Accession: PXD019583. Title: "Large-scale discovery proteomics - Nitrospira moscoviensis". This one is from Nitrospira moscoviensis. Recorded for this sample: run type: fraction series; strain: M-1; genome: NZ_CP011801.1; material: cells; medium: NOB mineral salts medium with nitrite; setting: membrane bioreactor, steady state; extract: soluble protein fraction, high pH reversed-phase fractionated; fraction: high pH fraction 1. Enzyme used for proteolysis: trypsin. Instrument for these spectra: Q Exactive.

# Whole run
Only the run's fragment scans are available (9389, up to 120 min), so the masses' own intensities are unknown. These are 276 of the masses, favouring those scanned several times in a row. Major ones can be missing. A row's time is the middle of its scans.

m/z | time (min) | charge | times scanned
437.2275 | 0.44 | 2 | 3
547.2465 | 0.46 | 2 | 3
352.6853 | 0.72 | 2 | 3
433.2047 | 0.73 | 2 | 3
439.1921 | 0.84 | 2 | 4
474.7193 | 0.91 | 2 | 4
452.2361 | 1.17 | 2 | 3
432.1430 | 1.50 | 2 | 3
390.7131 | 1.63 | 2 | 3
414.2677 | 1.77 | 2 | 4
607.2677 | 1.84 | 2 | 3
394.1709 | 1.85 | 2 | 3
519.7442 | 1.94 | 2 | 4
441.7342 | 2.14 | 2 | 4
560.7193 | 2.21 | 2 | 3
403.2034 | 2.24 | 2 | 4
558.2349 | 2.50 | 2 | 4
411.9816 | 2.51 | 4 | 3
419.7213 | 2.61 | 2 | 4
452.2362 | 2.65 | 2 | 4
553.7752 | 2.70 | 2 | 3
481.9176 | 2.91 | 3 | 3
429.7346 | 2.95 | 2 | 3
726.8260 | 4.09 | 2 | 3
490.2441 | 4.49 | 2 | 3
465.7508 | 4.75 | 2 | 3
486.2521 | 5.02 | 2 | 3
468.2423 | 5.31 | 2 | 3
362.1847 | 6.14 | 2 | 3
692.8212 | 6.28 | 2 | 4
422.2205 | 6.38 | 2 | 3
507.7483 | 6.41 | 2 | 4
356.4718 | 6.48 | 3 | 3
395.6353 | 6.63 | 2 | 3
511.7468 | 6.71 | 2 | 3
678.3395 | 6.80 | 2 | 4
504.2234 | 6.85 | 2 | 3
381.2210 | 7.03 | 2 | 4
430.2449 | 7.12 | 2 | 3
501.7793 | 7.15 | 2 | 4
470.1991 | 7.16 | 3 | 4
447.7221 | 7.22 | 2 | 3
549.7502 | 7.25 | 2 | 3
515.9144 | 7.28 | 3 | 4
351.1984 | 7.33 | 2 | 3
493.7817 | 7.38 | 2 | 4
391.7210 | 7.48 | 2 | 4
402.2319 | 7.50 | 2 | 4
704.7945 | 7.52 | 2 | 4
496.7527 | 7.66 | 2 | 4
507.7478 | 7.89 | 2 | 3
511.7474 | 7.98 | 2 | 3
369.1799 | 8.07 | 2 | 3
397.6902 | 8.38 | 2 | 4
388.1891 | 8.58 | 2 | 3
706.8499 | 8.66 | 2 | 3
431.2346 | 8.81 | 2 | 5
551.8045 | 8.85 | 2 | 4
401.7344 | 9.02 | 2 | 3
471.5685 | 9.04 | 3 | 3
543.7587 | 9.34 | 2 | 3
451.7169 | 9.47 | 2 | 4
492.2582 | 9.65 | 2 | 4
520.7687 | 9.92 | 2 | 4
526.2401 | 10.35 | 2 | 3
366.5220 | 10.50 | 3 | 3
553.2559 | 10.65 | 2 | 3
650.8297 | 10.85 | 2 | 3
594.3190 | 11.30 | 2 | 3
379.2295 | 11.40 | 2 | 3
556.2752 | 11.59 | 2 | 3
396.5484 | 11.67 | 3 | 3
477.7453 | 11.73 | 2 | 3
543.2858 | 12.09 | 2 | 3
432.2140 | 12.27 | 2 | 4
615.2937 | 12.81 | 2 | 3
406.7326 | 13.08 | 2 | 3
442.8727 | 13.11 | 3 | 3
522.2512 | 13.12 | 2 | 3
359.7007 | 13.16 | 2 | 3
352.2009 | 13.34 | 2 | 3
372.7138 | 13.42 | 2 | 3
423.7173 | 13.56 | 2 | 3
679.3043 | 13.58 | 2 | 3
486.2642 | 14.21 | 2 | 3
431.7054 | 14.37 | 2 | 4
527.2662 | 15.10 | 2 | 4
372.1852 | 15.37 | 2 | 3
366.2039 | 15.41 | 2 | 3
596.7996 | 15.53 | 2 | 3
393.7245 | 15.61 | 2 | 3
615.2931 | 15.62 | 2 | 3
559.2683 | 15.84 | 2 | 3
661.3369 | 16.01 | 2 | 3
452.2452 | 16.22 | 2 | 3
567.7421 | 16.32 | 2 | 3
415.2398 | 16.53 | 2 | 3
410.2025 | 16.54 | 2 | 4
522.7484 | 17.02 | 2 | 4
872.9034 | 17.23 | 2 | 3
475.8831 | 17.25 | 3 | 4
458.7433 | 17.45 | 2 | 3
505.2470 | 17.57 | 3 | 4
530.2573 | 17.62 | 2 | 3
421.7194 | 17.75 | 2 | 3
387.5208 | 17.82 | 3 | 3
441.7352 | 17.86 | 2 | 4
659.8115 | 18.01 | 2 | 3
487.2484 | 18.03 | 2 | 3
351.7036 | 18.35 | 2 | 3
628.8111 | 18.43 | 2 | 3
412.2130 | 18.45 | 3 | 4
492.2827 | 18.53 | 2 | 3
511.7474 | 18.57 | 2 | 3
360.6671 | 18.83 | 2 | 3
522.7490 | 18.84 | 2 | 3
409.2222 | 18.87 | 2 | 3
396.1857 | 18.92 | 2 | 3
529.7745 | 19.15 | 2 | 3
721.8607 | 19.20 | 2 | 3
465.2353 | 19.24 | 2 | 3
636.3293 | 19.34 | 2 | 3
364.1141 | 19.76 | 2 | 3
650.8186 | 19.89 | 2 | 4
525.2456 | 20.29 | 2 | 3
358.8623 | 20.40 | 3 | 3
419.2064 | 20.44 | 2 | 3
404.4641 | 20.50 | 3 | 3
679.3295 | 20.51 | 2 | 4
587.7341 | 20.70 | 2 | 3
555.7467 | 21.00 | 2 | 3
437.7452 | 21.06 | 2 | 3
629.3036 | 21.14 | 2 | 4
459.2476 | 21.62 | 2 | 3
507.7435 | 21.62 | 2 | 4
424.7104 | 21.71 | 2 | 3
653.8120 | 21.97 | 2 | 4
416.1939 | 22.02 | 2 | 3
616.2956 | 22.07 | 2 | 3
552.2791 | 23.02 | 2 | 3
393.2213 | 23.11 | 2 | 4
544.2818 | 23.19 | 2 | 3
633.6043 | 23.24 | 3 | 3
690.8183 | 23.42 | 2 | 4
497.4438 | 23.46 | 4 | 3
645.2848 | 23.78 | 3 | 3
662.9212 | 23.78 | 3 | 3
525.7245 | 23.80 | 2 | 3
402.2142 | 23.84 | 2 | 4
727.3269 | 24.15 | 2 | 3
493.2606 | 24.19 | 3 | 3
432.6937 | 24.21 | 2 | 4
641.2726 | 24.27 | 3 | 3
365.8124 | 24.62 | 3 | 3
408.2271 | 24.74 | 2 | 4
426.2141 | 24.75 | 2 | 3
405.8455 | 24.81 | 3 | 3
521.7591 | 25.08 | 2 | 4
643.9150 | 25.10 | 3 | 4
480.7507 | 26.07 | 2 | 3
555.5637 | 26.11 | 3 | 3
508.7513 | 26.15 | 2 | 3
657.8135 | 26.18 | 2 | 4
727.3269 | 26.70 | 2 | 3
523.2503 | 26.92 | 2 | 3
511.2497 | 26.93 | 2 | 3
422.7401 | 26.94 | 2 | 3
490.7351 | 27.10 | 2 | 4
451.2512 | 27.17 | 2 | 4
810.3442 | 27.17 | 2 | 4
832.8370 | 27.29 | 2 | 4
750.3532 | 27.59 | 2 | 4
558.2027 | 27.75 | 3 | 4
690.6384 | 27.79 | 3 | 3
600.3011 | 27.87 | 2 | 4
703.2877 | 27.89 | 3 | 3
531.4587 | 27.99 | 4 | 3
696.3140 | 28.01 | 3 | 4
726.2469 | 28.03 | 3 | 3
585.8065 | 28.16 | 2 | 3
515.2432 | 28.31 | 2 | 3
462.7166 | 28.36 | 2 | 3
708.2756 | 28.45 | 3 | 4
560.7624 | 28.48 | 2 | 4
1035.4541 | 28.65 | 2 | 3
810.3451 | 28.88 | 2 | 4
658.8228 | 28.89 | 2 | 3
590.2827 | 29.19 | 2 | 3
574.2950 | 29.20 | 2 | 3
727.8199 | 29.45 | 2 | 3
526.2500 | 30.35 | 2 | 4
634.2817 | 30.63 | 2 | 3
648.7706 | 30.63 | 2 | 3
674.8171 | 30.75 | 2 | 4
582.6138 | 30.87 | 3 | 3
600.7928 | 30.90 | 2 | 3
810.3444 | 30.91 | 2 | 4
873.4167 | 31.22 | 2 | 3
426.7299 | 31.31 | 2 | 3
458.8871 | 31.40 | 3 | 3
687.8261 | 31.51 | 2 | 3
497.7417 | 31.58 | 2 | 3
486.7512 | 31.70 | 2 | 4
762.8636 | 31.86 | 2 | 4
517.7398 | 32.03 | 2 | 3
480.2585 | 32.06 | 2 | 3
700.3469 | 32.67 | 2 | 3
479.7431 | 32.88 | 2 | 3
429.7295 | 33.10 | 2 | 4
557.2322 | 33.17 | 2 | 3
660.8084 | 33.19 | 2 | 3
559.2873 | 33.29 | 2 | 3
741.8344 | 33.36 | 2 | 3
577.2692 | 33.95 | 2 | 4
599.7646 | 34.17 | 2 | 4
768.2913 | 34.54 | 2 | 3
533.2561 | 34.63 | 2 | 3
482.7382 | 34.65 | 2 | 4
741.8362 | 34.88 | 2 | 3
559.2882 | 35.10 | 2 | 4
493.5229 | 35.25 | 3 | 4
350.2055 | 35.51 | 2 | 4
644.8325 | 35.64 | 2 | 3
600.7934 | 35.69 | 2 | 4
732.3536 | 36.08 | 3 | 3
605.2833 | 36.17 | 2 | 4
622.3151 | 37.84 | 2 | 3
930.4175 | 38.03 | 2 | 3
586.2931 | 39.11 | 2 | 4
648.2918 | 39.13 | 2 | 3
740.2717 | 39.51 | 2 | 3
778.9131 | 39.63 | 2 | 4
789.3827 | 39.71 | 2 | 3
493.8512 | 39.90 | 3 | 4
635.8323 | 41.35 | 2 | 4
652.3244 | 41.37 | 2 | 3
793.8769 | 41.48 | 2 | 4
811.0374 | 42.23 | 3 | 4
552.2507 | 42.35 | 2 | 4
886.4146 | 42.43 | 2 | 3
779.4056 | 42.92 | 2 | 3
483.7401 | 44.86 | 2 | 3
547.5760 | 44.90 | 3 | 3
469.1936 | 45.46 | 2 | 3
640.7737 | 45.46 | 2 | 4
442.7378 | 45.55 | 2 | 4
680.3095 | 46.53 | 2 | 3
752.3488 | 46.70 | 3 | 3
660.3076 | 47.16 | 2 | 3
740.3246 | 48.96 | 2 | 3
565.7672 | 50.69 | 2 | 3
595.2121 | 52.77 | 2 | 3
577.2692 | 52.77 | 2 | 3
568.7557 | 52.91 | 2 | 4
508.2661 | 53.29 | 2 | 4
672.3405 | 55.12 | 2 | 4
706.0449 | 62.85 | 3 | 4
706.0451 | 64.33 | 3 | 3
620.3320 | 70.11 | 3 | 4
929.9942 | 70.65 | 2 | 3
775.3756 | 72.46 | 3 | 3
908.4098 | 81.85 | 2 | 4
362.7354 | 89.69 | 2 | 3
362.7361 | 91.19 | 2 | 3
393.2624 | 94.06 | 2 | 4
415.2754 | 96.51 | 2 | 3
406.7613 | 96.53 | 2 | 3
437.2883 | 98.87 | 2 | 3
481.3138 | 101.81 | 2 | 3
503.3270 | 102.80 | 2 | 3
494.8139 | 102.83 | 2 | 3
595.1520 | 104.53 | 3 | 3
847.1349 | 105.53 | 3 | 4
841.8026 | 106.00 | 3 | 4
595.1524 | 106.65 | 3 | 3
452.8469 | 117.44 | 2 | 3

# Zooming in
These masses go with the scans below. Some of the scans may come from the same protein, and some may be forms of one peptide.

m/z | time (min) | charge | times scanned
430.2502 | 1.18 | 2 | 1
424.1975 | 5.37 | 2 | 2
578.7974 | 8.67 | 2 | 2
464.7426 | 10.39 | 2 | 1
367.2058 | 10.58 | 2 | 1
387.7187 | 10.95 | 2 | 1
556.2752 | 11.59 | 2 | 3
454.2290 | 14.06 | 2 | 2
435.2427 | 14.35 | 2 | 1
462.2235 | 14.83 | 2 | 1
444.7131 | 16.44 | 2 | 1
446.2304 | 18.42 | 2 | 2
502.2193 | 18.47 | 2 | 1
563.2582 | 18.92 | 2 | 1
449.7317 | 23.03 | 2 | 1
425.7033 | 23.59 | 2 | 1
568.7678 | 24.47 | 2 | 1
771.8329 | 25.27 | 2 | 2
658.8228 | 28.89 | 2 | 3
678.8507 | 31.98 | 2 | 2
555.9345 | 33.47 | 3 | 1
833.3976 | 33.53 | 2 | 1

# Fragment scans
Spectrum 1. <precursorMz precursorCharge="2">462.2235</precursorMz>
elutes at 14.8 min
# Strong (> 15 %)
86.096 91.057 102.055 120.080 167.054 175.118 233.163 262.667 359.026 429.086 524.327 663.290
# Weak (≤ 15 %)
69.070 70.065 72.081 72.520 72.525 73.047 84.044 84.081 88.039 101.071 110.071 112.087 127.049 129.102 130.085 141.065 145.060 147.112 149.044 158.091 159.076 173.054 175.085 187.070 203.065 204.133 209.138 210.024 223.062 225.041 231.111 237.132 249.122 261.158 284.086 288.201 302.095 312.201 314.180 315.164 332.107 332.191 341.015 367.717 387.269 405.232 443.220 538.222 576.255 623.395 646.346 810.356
Potential peptides:
1) IFSDEQGK	99%
Assignments:
84.04,imm. E-H2O
84.08,imm. K-NH3
86.10,imm. L/I
88.04,imm. D
101.07,imm. Q
102.06,imm. E
120.08,imm. F
129.10,y1-H2O
130.09,y1-NH3
147.11,y1
204.13,y2
233.16,a2
261.16,b2
314.18,y3-H2O
315.16,y3-NH3
332.11,SDE internal
332.19,y3
443.22,y4-H2O
576.26,y5
663.29,y6
810.36,y7
Probable co-eluting peptide: DGEVHVIR [z=2] - b2 173.05, y1 175.12, y2 288.20, b3 302.10, y3 387.27, y4 524.33, b5 538.22, y5 623.40

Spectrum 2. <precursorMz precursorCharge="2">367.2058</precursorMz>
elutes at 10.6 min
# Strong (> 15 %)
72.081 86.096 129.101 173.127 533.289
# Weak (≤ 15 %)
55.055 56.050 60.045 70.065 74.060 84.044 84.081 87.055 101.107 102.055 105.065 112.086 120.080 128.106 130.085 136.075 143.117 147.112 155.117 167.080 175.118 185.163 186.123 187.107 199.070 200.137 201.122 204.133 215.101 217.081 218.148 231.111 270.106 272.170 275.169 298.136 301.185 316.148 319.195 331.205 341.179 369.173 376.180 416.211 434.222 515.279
Potential peptides:
1) SIVDTAK	99%
Assignments:
60.05,a1
72.08,imm. V
74.06,imm. T
84.08,imm. K-NH3
86.10,imm. L/I
101.11,imm. K
129.10,y1-H2O
130.09,y1-NH3
147.11,y1
173.13,a2
187.11,VD-CO internal
199.07,DT-H2O internal
200.14,y2-H2O
201.12,b2
215.10,VD internal
217.08,DT internal
218.15,y2
298.14,VDT-H2O internal
301.19,y3-H2O
316.15,VDT internal
319.20,y3
416.21,y4-H2O
434.22,y4
515.28,y5-H2O
533.29,y5

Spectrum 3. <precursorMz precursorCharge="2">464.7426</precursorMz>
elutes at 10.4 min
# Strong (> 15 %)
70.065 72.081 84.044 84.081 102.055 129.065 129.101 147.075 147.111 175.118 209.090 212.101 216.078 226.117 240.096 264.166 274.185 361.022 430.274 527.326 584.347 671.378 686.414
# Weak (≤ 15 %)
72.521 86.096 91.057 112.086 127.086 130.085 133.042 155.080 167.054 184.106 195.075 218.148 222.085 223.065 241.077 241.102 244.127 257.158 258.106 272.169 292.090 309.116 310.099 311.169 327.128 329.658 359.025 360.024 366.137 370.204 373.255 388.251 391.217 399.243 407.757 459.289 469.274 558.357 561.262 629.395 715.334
Potential peptides:
1) EQSGPGVVR	99%
Assignments:
70.07,imm. P
72.08,imm. V
84.04,imm. E-H2O
102.06,a1
112.09,imm. R-NH3
127.09,GP-CO internal
155.08,GP internal
175.12,y1
212.10,GPG internal
240.10,b2-H2O
241.08,b2-NH3
257.16,y2-NH3
258.11,b2
264.17,y5++
274.19,y2
311.17,GPGV internal
327.13,b3-H2O
373.26,y3
391.22,y8-H2O++
430.27,y4
527.33,y5
584.35,y6
671.38,y7
Probable co-eluting peptide: DKGAVAGLAK [z=2] - y1 147.11, y2 218.15, b2 244.13, y4 388.25, y5 459.29, y6 558.36, y7 629.40, y8 686.41

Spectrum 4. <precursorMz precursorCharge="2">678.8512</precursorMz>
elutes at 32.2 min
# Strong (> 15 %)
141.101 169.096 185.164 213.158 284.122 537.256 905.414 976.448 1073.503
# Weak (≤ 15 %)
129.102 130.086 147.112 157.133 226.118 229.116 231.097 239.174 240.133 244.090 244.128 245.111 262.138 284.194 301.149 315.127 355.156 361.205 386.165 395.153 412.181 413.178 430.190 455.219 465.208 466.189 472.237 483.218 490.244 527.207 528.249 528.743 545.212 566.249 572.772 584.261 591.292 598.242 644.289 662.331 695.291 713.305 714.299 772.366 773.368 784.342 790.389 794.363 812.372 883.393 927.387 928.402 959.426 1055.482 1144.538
Potential peptides:
1) VLAPADQATEVDK	99%
Assignments:
129.10,y1-H2O
130.09,y1-NH3
141.10,AP-CO internal
147.11,y1
169.10,AP internal
185.16,a2
213.16,b2
229.12,EV internal
231.10,TE internal
240.13,APA internal
244.09,DQ internal
244.13,y2-H2O
245.11,y2-NH3
262.14,y2
284.12,PAD internal
284.19,b3
301.15,QAT internal
315.13,ADQ internal
355.16,APAD internal
361.21,y3
386.17,ADQA internal
412.18,PADQ internal
430.19,QATE internal
472.24,y4-H2O
483.22,PADQA internal
490.24,y4
528.25,y10-H2O++
528.74,y10-NH3++
537.26,y10++
572.77,y11++
584.26,PADQAT internal
591.29,y5
662.33,y6
773.37,y7-NH3
790.39,y7
905.41,y8
959.43,y9-NH3
976.45,y9
1055.48,y10-H2O
1073.50,y10
1144.54,y11

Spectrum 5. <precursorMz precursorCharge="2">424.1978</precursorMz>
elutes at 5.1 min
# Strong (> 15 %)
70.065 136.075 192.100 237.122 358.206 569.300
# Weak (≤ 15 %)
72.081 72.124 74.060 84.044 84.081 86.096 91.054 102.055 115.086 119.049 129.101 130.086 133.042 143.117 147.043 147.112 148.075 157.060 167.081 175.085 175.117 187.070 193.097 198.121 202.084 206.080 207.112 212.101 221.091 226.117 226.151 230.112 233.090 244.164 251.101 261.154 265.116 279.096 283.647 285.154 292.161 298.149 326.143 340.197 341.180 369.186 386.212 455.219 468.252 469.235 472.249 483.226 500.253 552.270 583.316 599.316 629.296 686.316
Potential peptides:
1) YDPNNPK	99%
Assignments:
70.07,imm. P
84.08,imm. K-NH3
129.10,y1-H2O
130.09,y1-NH3
136.08,imm. Y
147.11,y1
212.10,PN internal
226.15,y2-H2O
244.16,y2
251.10,a2
279.10,b2
285.15,y5++
326.14,PNN internal
340.20,y3-H2O
341.18,y3-NH3
358.21,y3
455.22,y4-NH3
472.25,y4
552.27,y5-NH3
569.30,y5

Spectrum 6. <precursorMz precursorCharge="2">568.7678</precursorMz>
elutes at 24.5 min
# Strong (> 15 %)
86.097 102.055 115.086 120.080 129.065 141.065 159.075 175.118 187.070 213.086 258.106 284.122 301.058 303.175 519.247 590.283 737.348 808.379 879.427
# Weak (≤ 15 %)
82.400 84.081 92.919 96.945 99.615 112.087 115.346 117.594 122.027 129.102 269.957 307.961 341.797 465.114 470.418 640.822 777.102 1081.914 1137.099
Potential peptides:
1) GEAAAFATDQR	99%
Assignments:
102.06,imm. E
112.09,imm. R-NH3
120.08,imm. F
159.08,a2
175.12,y1
187.07,b2
258.11,b3
303.18,y2
519.25,y4
590.28,y5
737.35,y6
879.43,y8

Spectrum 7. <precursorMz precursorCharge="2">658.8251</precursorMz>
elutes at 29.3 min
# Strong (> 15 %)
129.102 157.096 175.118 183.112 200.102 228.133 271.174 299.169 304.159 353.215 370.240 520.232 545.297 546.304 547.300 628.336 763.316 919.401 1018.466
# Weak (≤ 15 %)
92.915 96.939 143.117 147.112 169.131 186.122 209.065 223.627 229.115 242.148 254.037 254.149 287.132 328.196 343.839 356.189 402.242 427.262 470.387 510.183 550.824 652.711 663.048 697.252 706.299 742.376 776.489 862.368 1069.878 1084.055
Potential peptides:
1) VGAAVGVGADTDER	90%
Assignments:
129.10,a2
157.10,b2
175.12,y1
200.10,GAA internal
228.13,b3
242.15,AAV internal
271.17,a4
287.13,y2-NH3
299.17,b4
304.16,y2
520.23,y4
706.30,y6
763.32,y7
919.40,y9
1018.47,y10

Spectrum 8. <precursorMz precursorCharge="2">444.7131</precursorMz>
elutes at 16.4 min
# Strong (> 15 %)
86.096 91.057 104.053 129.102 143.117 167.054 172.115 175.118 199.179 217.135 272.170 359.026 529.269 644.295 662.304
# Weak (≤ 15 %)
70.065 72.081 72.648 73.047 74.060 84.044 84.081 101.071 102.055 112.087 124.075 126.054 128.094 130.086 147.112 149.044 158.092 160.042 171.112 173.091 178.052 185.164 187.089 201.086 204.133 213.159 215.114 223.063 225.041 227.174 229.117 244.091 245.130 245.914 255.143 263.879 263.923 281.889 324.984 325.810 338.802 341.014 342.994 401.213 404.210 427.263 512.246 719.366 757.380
Potential peptides:
1) MLDQEPR	99%
Assignments:
70.07,imm. P
84.04,imm. E-H2O
86.10,imm. L/I
101.07,imm. Q
102.06,imm. E
104.05,imm. M
112.09,imm. R-NH3
158.09,y1-NH3
175.12,y1
217.14,a2
229.12,LD internal
244.09,DQ internal
245.13,b2
255.14,y2-NH3
272.17,y2
401.21,y3
512.25,y4-NH3
529.27,y4
644.30,y5
757.38,y6

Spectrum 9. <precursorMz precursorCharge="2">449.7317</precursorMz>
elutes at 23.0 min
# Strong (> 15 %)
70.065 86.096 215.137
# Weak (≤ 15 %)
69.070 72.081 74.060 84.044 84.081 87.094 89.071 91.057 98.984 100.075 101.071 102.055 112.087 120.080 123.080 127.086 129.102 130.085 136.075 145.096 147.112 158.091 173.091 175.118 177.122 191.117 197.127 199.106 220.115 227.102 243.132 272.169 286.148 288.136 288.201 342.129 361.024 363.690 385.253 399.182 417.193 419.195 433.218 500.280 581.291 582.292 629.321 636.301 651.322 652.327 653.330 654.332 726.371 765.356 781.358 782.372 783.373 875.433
Potential peptides:
1) ATPEDLPR	99%
Assignments:
70.07,imm. P
74.06,imm. T
84.04,imm. E-H2O
86.10,imm. L/I
102.06,imm. E
112.09,imm. R-NH3
145.10,a2
158.09,y1-NH3
173.09,b2
175.12,y1
199.11,TP internal
227.10,PE internal
272.17,y2
342.13,PED internal
363.69,y6++
385.25,y3
399.18,b4
500.28,y4
629.32,y5
726.37,y6

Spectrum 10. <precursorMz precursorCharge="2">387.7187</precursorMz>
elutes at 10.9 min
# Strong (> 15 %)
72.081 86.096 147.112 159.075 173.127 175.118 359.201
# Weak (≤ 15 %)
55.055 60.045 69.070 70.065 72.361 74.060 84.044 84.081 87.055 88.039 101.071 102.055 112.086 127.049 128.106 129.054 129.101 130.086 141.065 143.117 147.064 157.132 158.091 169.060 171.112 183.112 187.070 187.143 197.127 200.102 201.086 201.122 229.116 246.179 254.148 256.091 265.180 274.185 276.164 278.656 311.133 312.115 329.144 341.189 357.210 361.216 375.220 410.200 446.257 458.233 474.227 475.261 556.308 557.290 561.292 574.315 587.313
Potential peptides:
1) SLQAEVK	99%
Assignments:
60.05,a1
72.08,imm. V
84.04,imm. E-H2O
84.08,imm. K-NH3
86.10,imm. L/I
101.07,imm. Q
102.06,imm. E
129.10,y1-H2O
130.09,y1-NH3
147.11,y1
173.13,a2
183.11,b2-H2O
200.10,QA internal
201.09,AE internal
201.12,b2
229.12,EV internal
246.18,y2
278.66,y5-H2O++
311.13,QAE-H2O internal
329.14,QAE internal
357.21,y3-H2O
375.22,y3
446.26,y4
556.31,y5-H2O
557.29,y5-NH3
574.32,y5

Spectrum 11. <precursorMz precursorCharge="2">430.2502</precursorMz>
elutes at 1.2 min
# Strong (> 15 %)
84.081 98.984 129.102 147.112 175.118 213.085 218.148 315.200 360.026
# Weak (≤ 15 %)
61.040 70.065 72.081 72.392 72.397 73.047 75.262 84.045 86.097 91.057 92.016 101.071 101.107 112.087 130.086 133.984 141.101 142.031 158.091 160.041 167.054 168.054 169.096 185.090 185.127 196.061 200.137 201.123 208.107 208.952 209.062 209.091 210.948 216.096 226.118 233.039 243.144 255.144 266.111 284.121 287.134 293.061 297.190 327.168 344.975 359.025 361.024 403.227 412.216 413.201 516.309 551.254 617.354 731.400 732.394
Potential peptides:
1) KNTIVER	90%
Assignments:
72.08,imm. V
84.05,imm. E-H2O
84.08,imm. K-NH3
86.10,imm. L/I
101.11,a1
112.09,imm. R-NH3
158.09,y1-NH3
175.12,y1
226.12,b2-NH3
243.14,b2
287.13,y2-NH3
327.17,b3-NH3
403.23,y3
516.31,y4
617.35,y5
731.40,y6

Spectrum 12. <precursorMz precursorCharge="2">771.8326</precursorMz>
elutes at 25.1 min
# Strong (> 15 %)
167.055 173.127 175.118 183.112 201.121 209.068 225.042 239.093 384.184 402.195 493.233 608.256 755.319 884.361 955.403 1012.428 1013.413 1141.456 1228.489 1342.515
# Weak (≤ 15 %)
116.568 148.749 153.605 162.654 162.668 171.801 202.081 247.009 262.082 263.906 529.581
Potential peptides:
1) VTNSEGAEFDSSSGR	99%
Assignments:
173.13,a2
175.12,y1
183.11,b2-H2O
201.12,b2
202.08,NS internal
384.18,b4-H2O
402.20,b4
493.23,y5
608.26,y6
755.32,y7
884.36,y8
955.40,y9
1012.43,y10
1141.46,y11
1228.49,y12
1342.52,y13

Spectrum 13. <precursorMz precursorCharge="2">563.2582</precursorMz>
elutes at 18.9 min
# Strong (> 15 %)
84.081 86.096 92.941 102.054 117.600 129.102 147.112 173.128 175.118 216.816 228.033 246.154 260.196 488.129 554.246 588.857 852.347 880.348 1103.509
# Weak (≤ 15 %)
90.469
Potential peptides: no peptide assigned

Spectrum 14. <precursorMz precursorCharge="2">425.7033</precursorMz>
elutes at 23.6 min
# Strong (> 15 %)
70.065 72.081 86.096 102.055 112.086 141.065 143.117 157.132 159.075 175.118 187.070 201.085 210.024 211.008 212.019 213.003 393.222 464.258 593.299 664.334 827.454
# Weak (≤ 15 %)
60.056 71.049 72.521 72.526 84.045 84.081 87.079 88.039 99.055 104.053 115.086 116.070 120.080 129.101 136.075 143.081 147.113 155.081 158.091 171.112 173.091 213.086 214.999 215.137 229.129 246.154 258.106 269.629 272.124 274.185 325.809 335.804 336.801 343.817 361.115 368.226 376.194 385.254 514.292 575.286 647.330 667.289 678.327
Potential peptides:
1) DAAEAFAR	99%
Assignments:
84.05,imm. E-H2O
88.04,a1
102.06,imm. E
112.09,imm. R-NH3
120.08,imm. F
158.09,y1-NH3
159.08,a2
175.12,y1
187.07,b2
229.13,y2-NH3
246.15,y2
258.11,b3
272.12,AAE internal
376.19,y3-NH3
393.22,y3
464.26,y4
575.29,y5-H2O
593.30,y5
664.33,y6

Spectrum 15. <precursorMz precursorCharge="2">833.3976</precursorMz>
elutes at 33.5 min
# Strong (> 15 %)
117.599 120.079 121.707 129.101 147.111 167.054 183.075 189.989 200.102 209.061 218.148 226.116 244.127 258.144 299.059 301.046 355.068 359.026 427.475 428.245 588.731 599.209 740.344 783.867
Potential peptides:
1) VSGLAQDKEEDEFAK	90%
Assignments:
120.08,imm. F
129.10,y1-H2O
147.11,y1
200.10,AQ internal
218.15,y2
226.12,b3-H2O
244.13,b3
258.14,KE internal
428.25,b5
740.34,y13++
783.87,y14++

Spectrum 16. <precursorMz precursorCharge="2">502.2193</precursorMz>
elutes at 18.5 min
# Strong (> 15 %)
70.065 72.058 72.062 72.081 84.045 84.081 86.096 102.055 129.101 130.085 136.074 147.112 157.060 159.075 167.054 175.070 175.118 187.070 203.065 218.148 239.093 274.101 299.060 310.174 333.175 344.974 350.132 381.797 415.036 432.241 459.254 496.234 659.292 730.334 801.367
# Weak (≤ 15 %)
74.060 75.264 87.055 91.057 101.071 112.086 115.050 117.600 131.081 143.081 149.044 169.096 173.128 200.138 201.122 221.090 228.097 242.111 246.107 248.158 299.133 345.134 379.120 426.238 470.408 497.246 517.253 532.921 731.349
Potential peptides:
1) SDAAYGEYK	99%
Assignments:
84.05,imm. E-H2O
84.08,imm. K-NH3
102.06,imm. E
129.10,y1-H2O
130.09,y1-NH3
136.07,imm. Y
147.11,y1
175.07,a2
203.07,b2
246.11,a3
274.10,b3
310.17,y2
345.13,b4
350.13,YGE internal
496.23,y4
659.29,y5
730.33,y6
801.37,y7

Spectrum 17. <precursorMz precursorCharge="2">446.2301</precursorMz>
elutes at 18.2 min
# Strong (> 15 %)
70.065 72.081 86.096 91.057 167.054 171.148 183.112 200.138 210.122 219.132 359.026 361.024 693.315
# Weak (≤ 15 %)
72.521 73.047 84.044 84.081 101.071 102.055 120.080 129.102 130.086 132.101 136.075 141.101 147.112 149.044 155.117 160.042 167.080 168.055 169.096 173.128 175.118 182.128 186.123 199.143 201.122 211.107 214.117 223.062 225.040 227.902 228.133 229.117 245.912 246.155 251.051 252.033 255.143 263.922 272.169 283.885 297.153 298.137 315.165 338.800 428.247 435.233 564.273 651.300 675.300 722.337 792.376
Potential peptides:
1) VVEEYPR	99%
Assignments:
70.07,imm. P
72.08,imm. V
84.04,imm. E-H2O
102.06,imm. E
136.08,imm. Y
171.15,a2
175.12,y1
199.14,b2
255.14,y2-NH3
272.17,y2
435.23,y3
564.27,y4
675.30,y5-H2O
693.32,y5
792.38,y6

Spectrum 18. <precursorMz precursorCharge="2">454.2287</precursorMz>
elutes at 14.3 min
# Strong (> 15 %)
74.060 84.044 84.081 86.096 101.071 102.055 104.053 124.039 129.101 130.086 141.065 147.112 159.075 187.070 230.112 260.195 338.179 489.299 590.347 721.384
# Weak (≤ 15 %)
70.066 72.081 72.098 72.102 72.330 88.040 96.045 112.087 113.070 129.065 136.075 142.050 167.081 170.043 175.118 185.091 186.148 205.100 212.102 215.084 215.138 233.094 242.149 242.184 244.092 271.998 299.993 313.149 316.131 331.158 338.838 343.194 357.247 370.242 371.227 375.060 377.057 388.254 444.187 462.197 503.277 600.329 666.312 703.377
Potential peptides:
1) GEMTTQIK	99%
Assignments:
74.06,imm. T
84.04,imm. E-H2O
84.08,imm. K-NH3
86.10,imm. L/I
101.07,imm. Q
102.06,imm. E
104.05,imm. M
129.10,y1-H2O
130.09,y1-NH3
147.11,y1
159.08,a2
187.07,b2
205.10,MT-CO internal
212.10,TQ-H2O internal
215.08,MT-H2O internal
230.11,TQ internal
233.09,MT internal
242.15,QI internal
242.18,y2-H2O
260.20,y2
313.15,TTQ-H2O internal
331.16,TTQ internal
343.19,TQI internal
370.24,y3-H2O
371.23,y3-NH3
388.25,y3
462.20,MTTQ internal
489.30,y4
590.35,y5
703.38,y6-H2O
721.38,y6

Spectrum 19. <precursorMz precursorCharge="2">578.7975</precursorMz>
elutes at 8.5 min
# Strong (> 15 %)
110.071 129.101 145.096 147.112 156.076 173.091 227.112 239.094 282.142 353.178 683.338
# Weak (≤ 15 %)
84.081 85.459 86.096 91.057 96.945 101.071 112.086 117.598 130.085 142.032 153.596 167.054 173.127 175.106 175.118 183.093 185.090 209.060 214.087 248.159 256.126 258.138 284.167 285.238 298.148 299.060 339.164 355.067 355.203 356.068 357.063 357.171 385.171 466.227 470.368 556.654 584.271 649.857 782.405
Potential peptides:
1) TATTVVNDAHK	99%
Assignments:
84.08,imm. K-NH3
110.07,imm. H
129.10,y1-H2O
130.09,y1-NH3
145.10,a2
147.11,y1
173.09,b2
256.13,b3-H2O
284.17,y2
355.20,y3
357.17,b4-H2O
584.27,y5
683.34,y6
782.41,y7

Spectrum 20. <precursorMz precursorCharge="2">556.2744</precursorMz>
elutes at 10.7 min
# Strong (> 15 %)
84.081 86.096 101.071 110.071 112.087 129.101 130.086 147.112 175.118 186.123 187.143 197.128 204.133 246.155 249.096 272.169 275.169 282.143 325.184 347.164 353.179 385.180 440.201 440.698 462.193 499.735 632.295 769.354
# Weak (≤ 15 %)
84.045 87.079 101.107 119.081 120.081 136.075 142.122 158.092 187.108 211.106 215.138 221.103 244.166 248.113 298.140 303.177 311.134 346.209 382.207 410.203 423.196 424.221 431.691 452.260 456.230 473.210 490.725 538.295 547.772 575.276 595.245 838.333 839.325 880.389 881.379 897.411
Potential peptides:
1) ITQHGLDGDR	99%
Assignments:
84.05,imm. Q-NH3
86.10,imm. L/I
101.07,imm. Q
110.07,imm. H
112.09,imm. R-NH3
158.09,y1-NH3
175.12,y1
187.14,a2
197.13,b2-H2O
215.14,b2
325.18,b3-H2O
347.16,y3
385.18,y7++
423.20,HGLD internal
440.20,y8-H2O++
440.70,y8-NH3++
462.19,y4
490.73,y9-H2O++
499.74,y9++
575.28,y5
632.30,y6
769.35,y7
880.39,y8-NH3
897.41,y8

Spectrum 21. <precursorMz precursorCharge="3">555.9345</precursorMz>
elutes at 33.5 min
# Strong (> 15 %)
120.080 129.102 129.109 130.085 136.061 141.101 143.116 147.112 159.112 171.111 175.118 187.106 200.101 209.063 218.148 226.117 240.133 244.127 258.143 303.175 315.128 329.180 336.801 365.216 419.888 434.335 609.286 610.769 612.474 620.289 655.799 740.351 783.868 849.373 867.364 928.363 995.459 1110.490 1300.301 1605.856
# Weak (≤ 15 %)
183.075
Same neutral mass as scan 15, at another charge and at about the same time. Shared peaks include scan 15's b3, y1, y2, y13++ and y14++.
Potential peptides:
1) VSGLAQDKEEDEFAK	99%
Assignments:
120.08,imm. F
129.10,y1-H2O
130.09,y1-NH3
143.12,GL-CO internal
147.11,y1
159.11,a2
171.11,GL internal
187.11,b2
200.10,AQ internal
218.15,y2
226.12,b3-H2O
240.13,KE-H2O internal
244.13,b3
258.14,KE internal
315.13,AQD internal
329.18,SGLA internal
365.22,y3
609.29,y5
610.77,y10-H2O++
740.35,y13++
783.87,y14++
867.36,y7
995.46,y8
1110.49,y9

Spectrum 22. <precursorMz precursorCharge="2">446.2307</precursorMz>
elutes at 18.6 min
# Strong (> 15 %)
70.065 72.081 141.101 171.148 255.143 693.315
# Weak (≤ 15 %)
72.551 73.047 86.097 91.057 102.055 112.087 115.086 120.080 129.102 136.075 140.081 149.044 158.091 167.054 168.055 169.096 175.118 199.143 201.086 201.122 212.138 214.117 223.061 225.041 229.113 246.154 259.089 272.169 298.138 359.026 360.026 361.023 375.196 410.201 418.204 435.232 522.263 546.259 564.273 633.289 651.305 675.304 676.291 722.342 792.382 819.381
Same precursor as scan 17 and at about the same time. The peaks in common include scan 17's b2, y1, y2, y3, y4, y5 and y6.
Potential peptides:
1) VVEEYPR	99%
Assignments:
70.07,imm. P
72.08,imm. V
102.06,imm. E
112.09,imm. R-NH3
136.08,imm. Y
158.09,y1-NH3
171.15,a2
175.12,y1
199.14,b2
255.14,y2-NH3
259.09,EE internal
272.17,y2
418.20,y3-NH3
435.23,y3
546.26,y4-H2O
564.27,y4
675.30,y5-H2O
676.29,y5-NH3
693.32,y5
792.38,y6

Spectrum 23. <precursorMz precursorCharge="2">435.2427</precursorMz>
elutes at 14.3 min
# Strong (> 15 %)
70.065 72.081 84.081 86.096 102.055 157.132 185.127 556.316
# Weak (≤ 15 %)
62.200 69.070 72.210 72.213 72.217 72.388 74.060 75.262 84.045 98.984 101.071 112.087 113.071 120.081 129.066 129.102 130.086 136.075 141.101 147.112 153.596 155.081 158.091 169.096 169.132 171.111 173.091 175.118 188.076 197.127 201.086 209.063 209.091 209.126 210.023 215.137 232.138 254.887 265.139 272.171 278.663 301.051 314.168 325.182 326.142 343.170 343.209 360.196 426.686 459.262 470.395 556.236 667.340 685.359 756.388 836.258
Potential peptides:
1) IAEPVQGR	99%
Assignments:
70.07,imm. P
72.08,imm. V
84.05,imm. E-H2O
86.10,imm. L/I
101.07,imm. Q
102.06,imm. E
112.09,imm. R-NH3
157.13,a2
158.09,y1-NH3
169.13,PV-CO internal
173.09,AE-CO internal
175.12,y1
185.13,b2
197.13,PV internal
201.09,AE internal
232.14,y2
278.66,y5++
314.17,b3
325.18,PVQ internal
343.17,y3-NH3
360.20,y3
459.26,y4
556.32,y5
667.34,y6-H2O
685.36,y6
756.39,y7

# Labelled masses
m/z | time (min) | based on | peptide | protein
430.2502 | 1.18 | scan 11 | KNTIVER | pmbA
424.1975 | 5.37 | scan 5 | YDPNNPK | Tktl
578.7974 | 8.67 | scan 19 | TATTVVNDAHK | nuoG
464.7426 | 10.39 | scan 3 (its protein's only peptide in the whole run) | EQSGPGVVR | 2-dehydropantoate 2-reductase (A0A0K2GDD7) (rests on one peptide)
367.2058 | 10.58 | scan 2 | SIVDTAK | Tktl
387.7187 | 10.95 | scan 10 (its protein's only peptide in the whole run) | SLQAEVK | Antitoxin FitA-like ribbon-helix-helix domain-containing protein (A0A0K2GEA6) (rests on one peptide)
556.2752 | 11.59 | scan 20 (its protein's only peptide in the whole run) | ITQHGLDGDR | MOSC domain-containing protein (A0A0K2G966) (rests on one peptide)
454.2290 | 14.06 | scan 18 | GEMTTQIK | nuoG
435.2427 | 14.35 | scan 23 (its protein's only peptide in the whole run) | IAEPVQGR | histidine kinase (A0A0K2GDR0) (rests on one peptide)
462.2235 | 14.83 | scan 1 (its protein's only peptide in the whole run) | IFSDEQGK | dtd (rests on one peptide)
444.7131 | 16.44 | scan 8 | MLDQEPR | guaB
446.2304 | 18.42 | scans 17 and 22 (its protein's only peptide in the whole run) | VVEEYPR | Uncharacterized protein (A0A0K2GGT6) (rests on one peptide)
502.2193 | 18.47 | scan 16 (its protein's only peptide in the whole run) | SDAAYGEYK | ppa (rests on one peptide)
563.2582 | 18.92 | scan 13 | not assigned | -
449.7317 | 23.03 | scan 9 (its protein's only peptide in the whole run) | ATPEDLPR | fdsB (rests on one peptide)
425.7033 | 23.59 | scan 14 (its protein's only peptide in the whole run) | DAAEAFAR | aldehyde dehydrogenase (NAD(+)) (A0A0K2GIL8) (rests on one peptide)
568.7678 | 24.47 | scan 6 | GEAAAFATDQR | pmbA
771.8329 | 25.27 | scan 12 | VTNSEGAEFDSSSGR | pmbA
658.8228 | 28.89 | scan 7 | VGAAVGVGADTDER | guaB
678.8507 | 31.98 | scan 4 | VLAPADQATEVDK | guaB
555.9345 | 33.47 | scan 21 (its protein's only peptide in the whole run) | VSGLAQDKEEDEFAK | dop (rests on one peptide)
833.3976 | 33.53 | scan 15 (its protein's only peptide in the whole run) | VSGLAQDKEEDEFAK | dop (rests on one peptide)

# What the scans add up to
- Scans 2 and 5: 2 peptides of Transketolase (Tktl, A0A0K2GG43). These scans cover residues 57-63 and 611-617 of its 621 residues.
- Scans 4, 7 and 8: 3 peptides of Inosine-5'-monophosphate dehydrogenase (guaB, A0A0K2G9X3). These scans cover residues 1-7, 74-86 and 219-232 of its 488 residues.
- Scans 6, 11 and 12: 3 peptides of Peptidase U62 (pmbA, A0A0K2GA68). These scans cover residues 144-169 and 317-323 of its 461 residues.
- Scans 18 and 19: 2 peptides of NADH-quinone oxidoreductase (nuoG, A0A0K2G7Z6). These scans cover residues 79-89 and 832-839 of its 887 residues.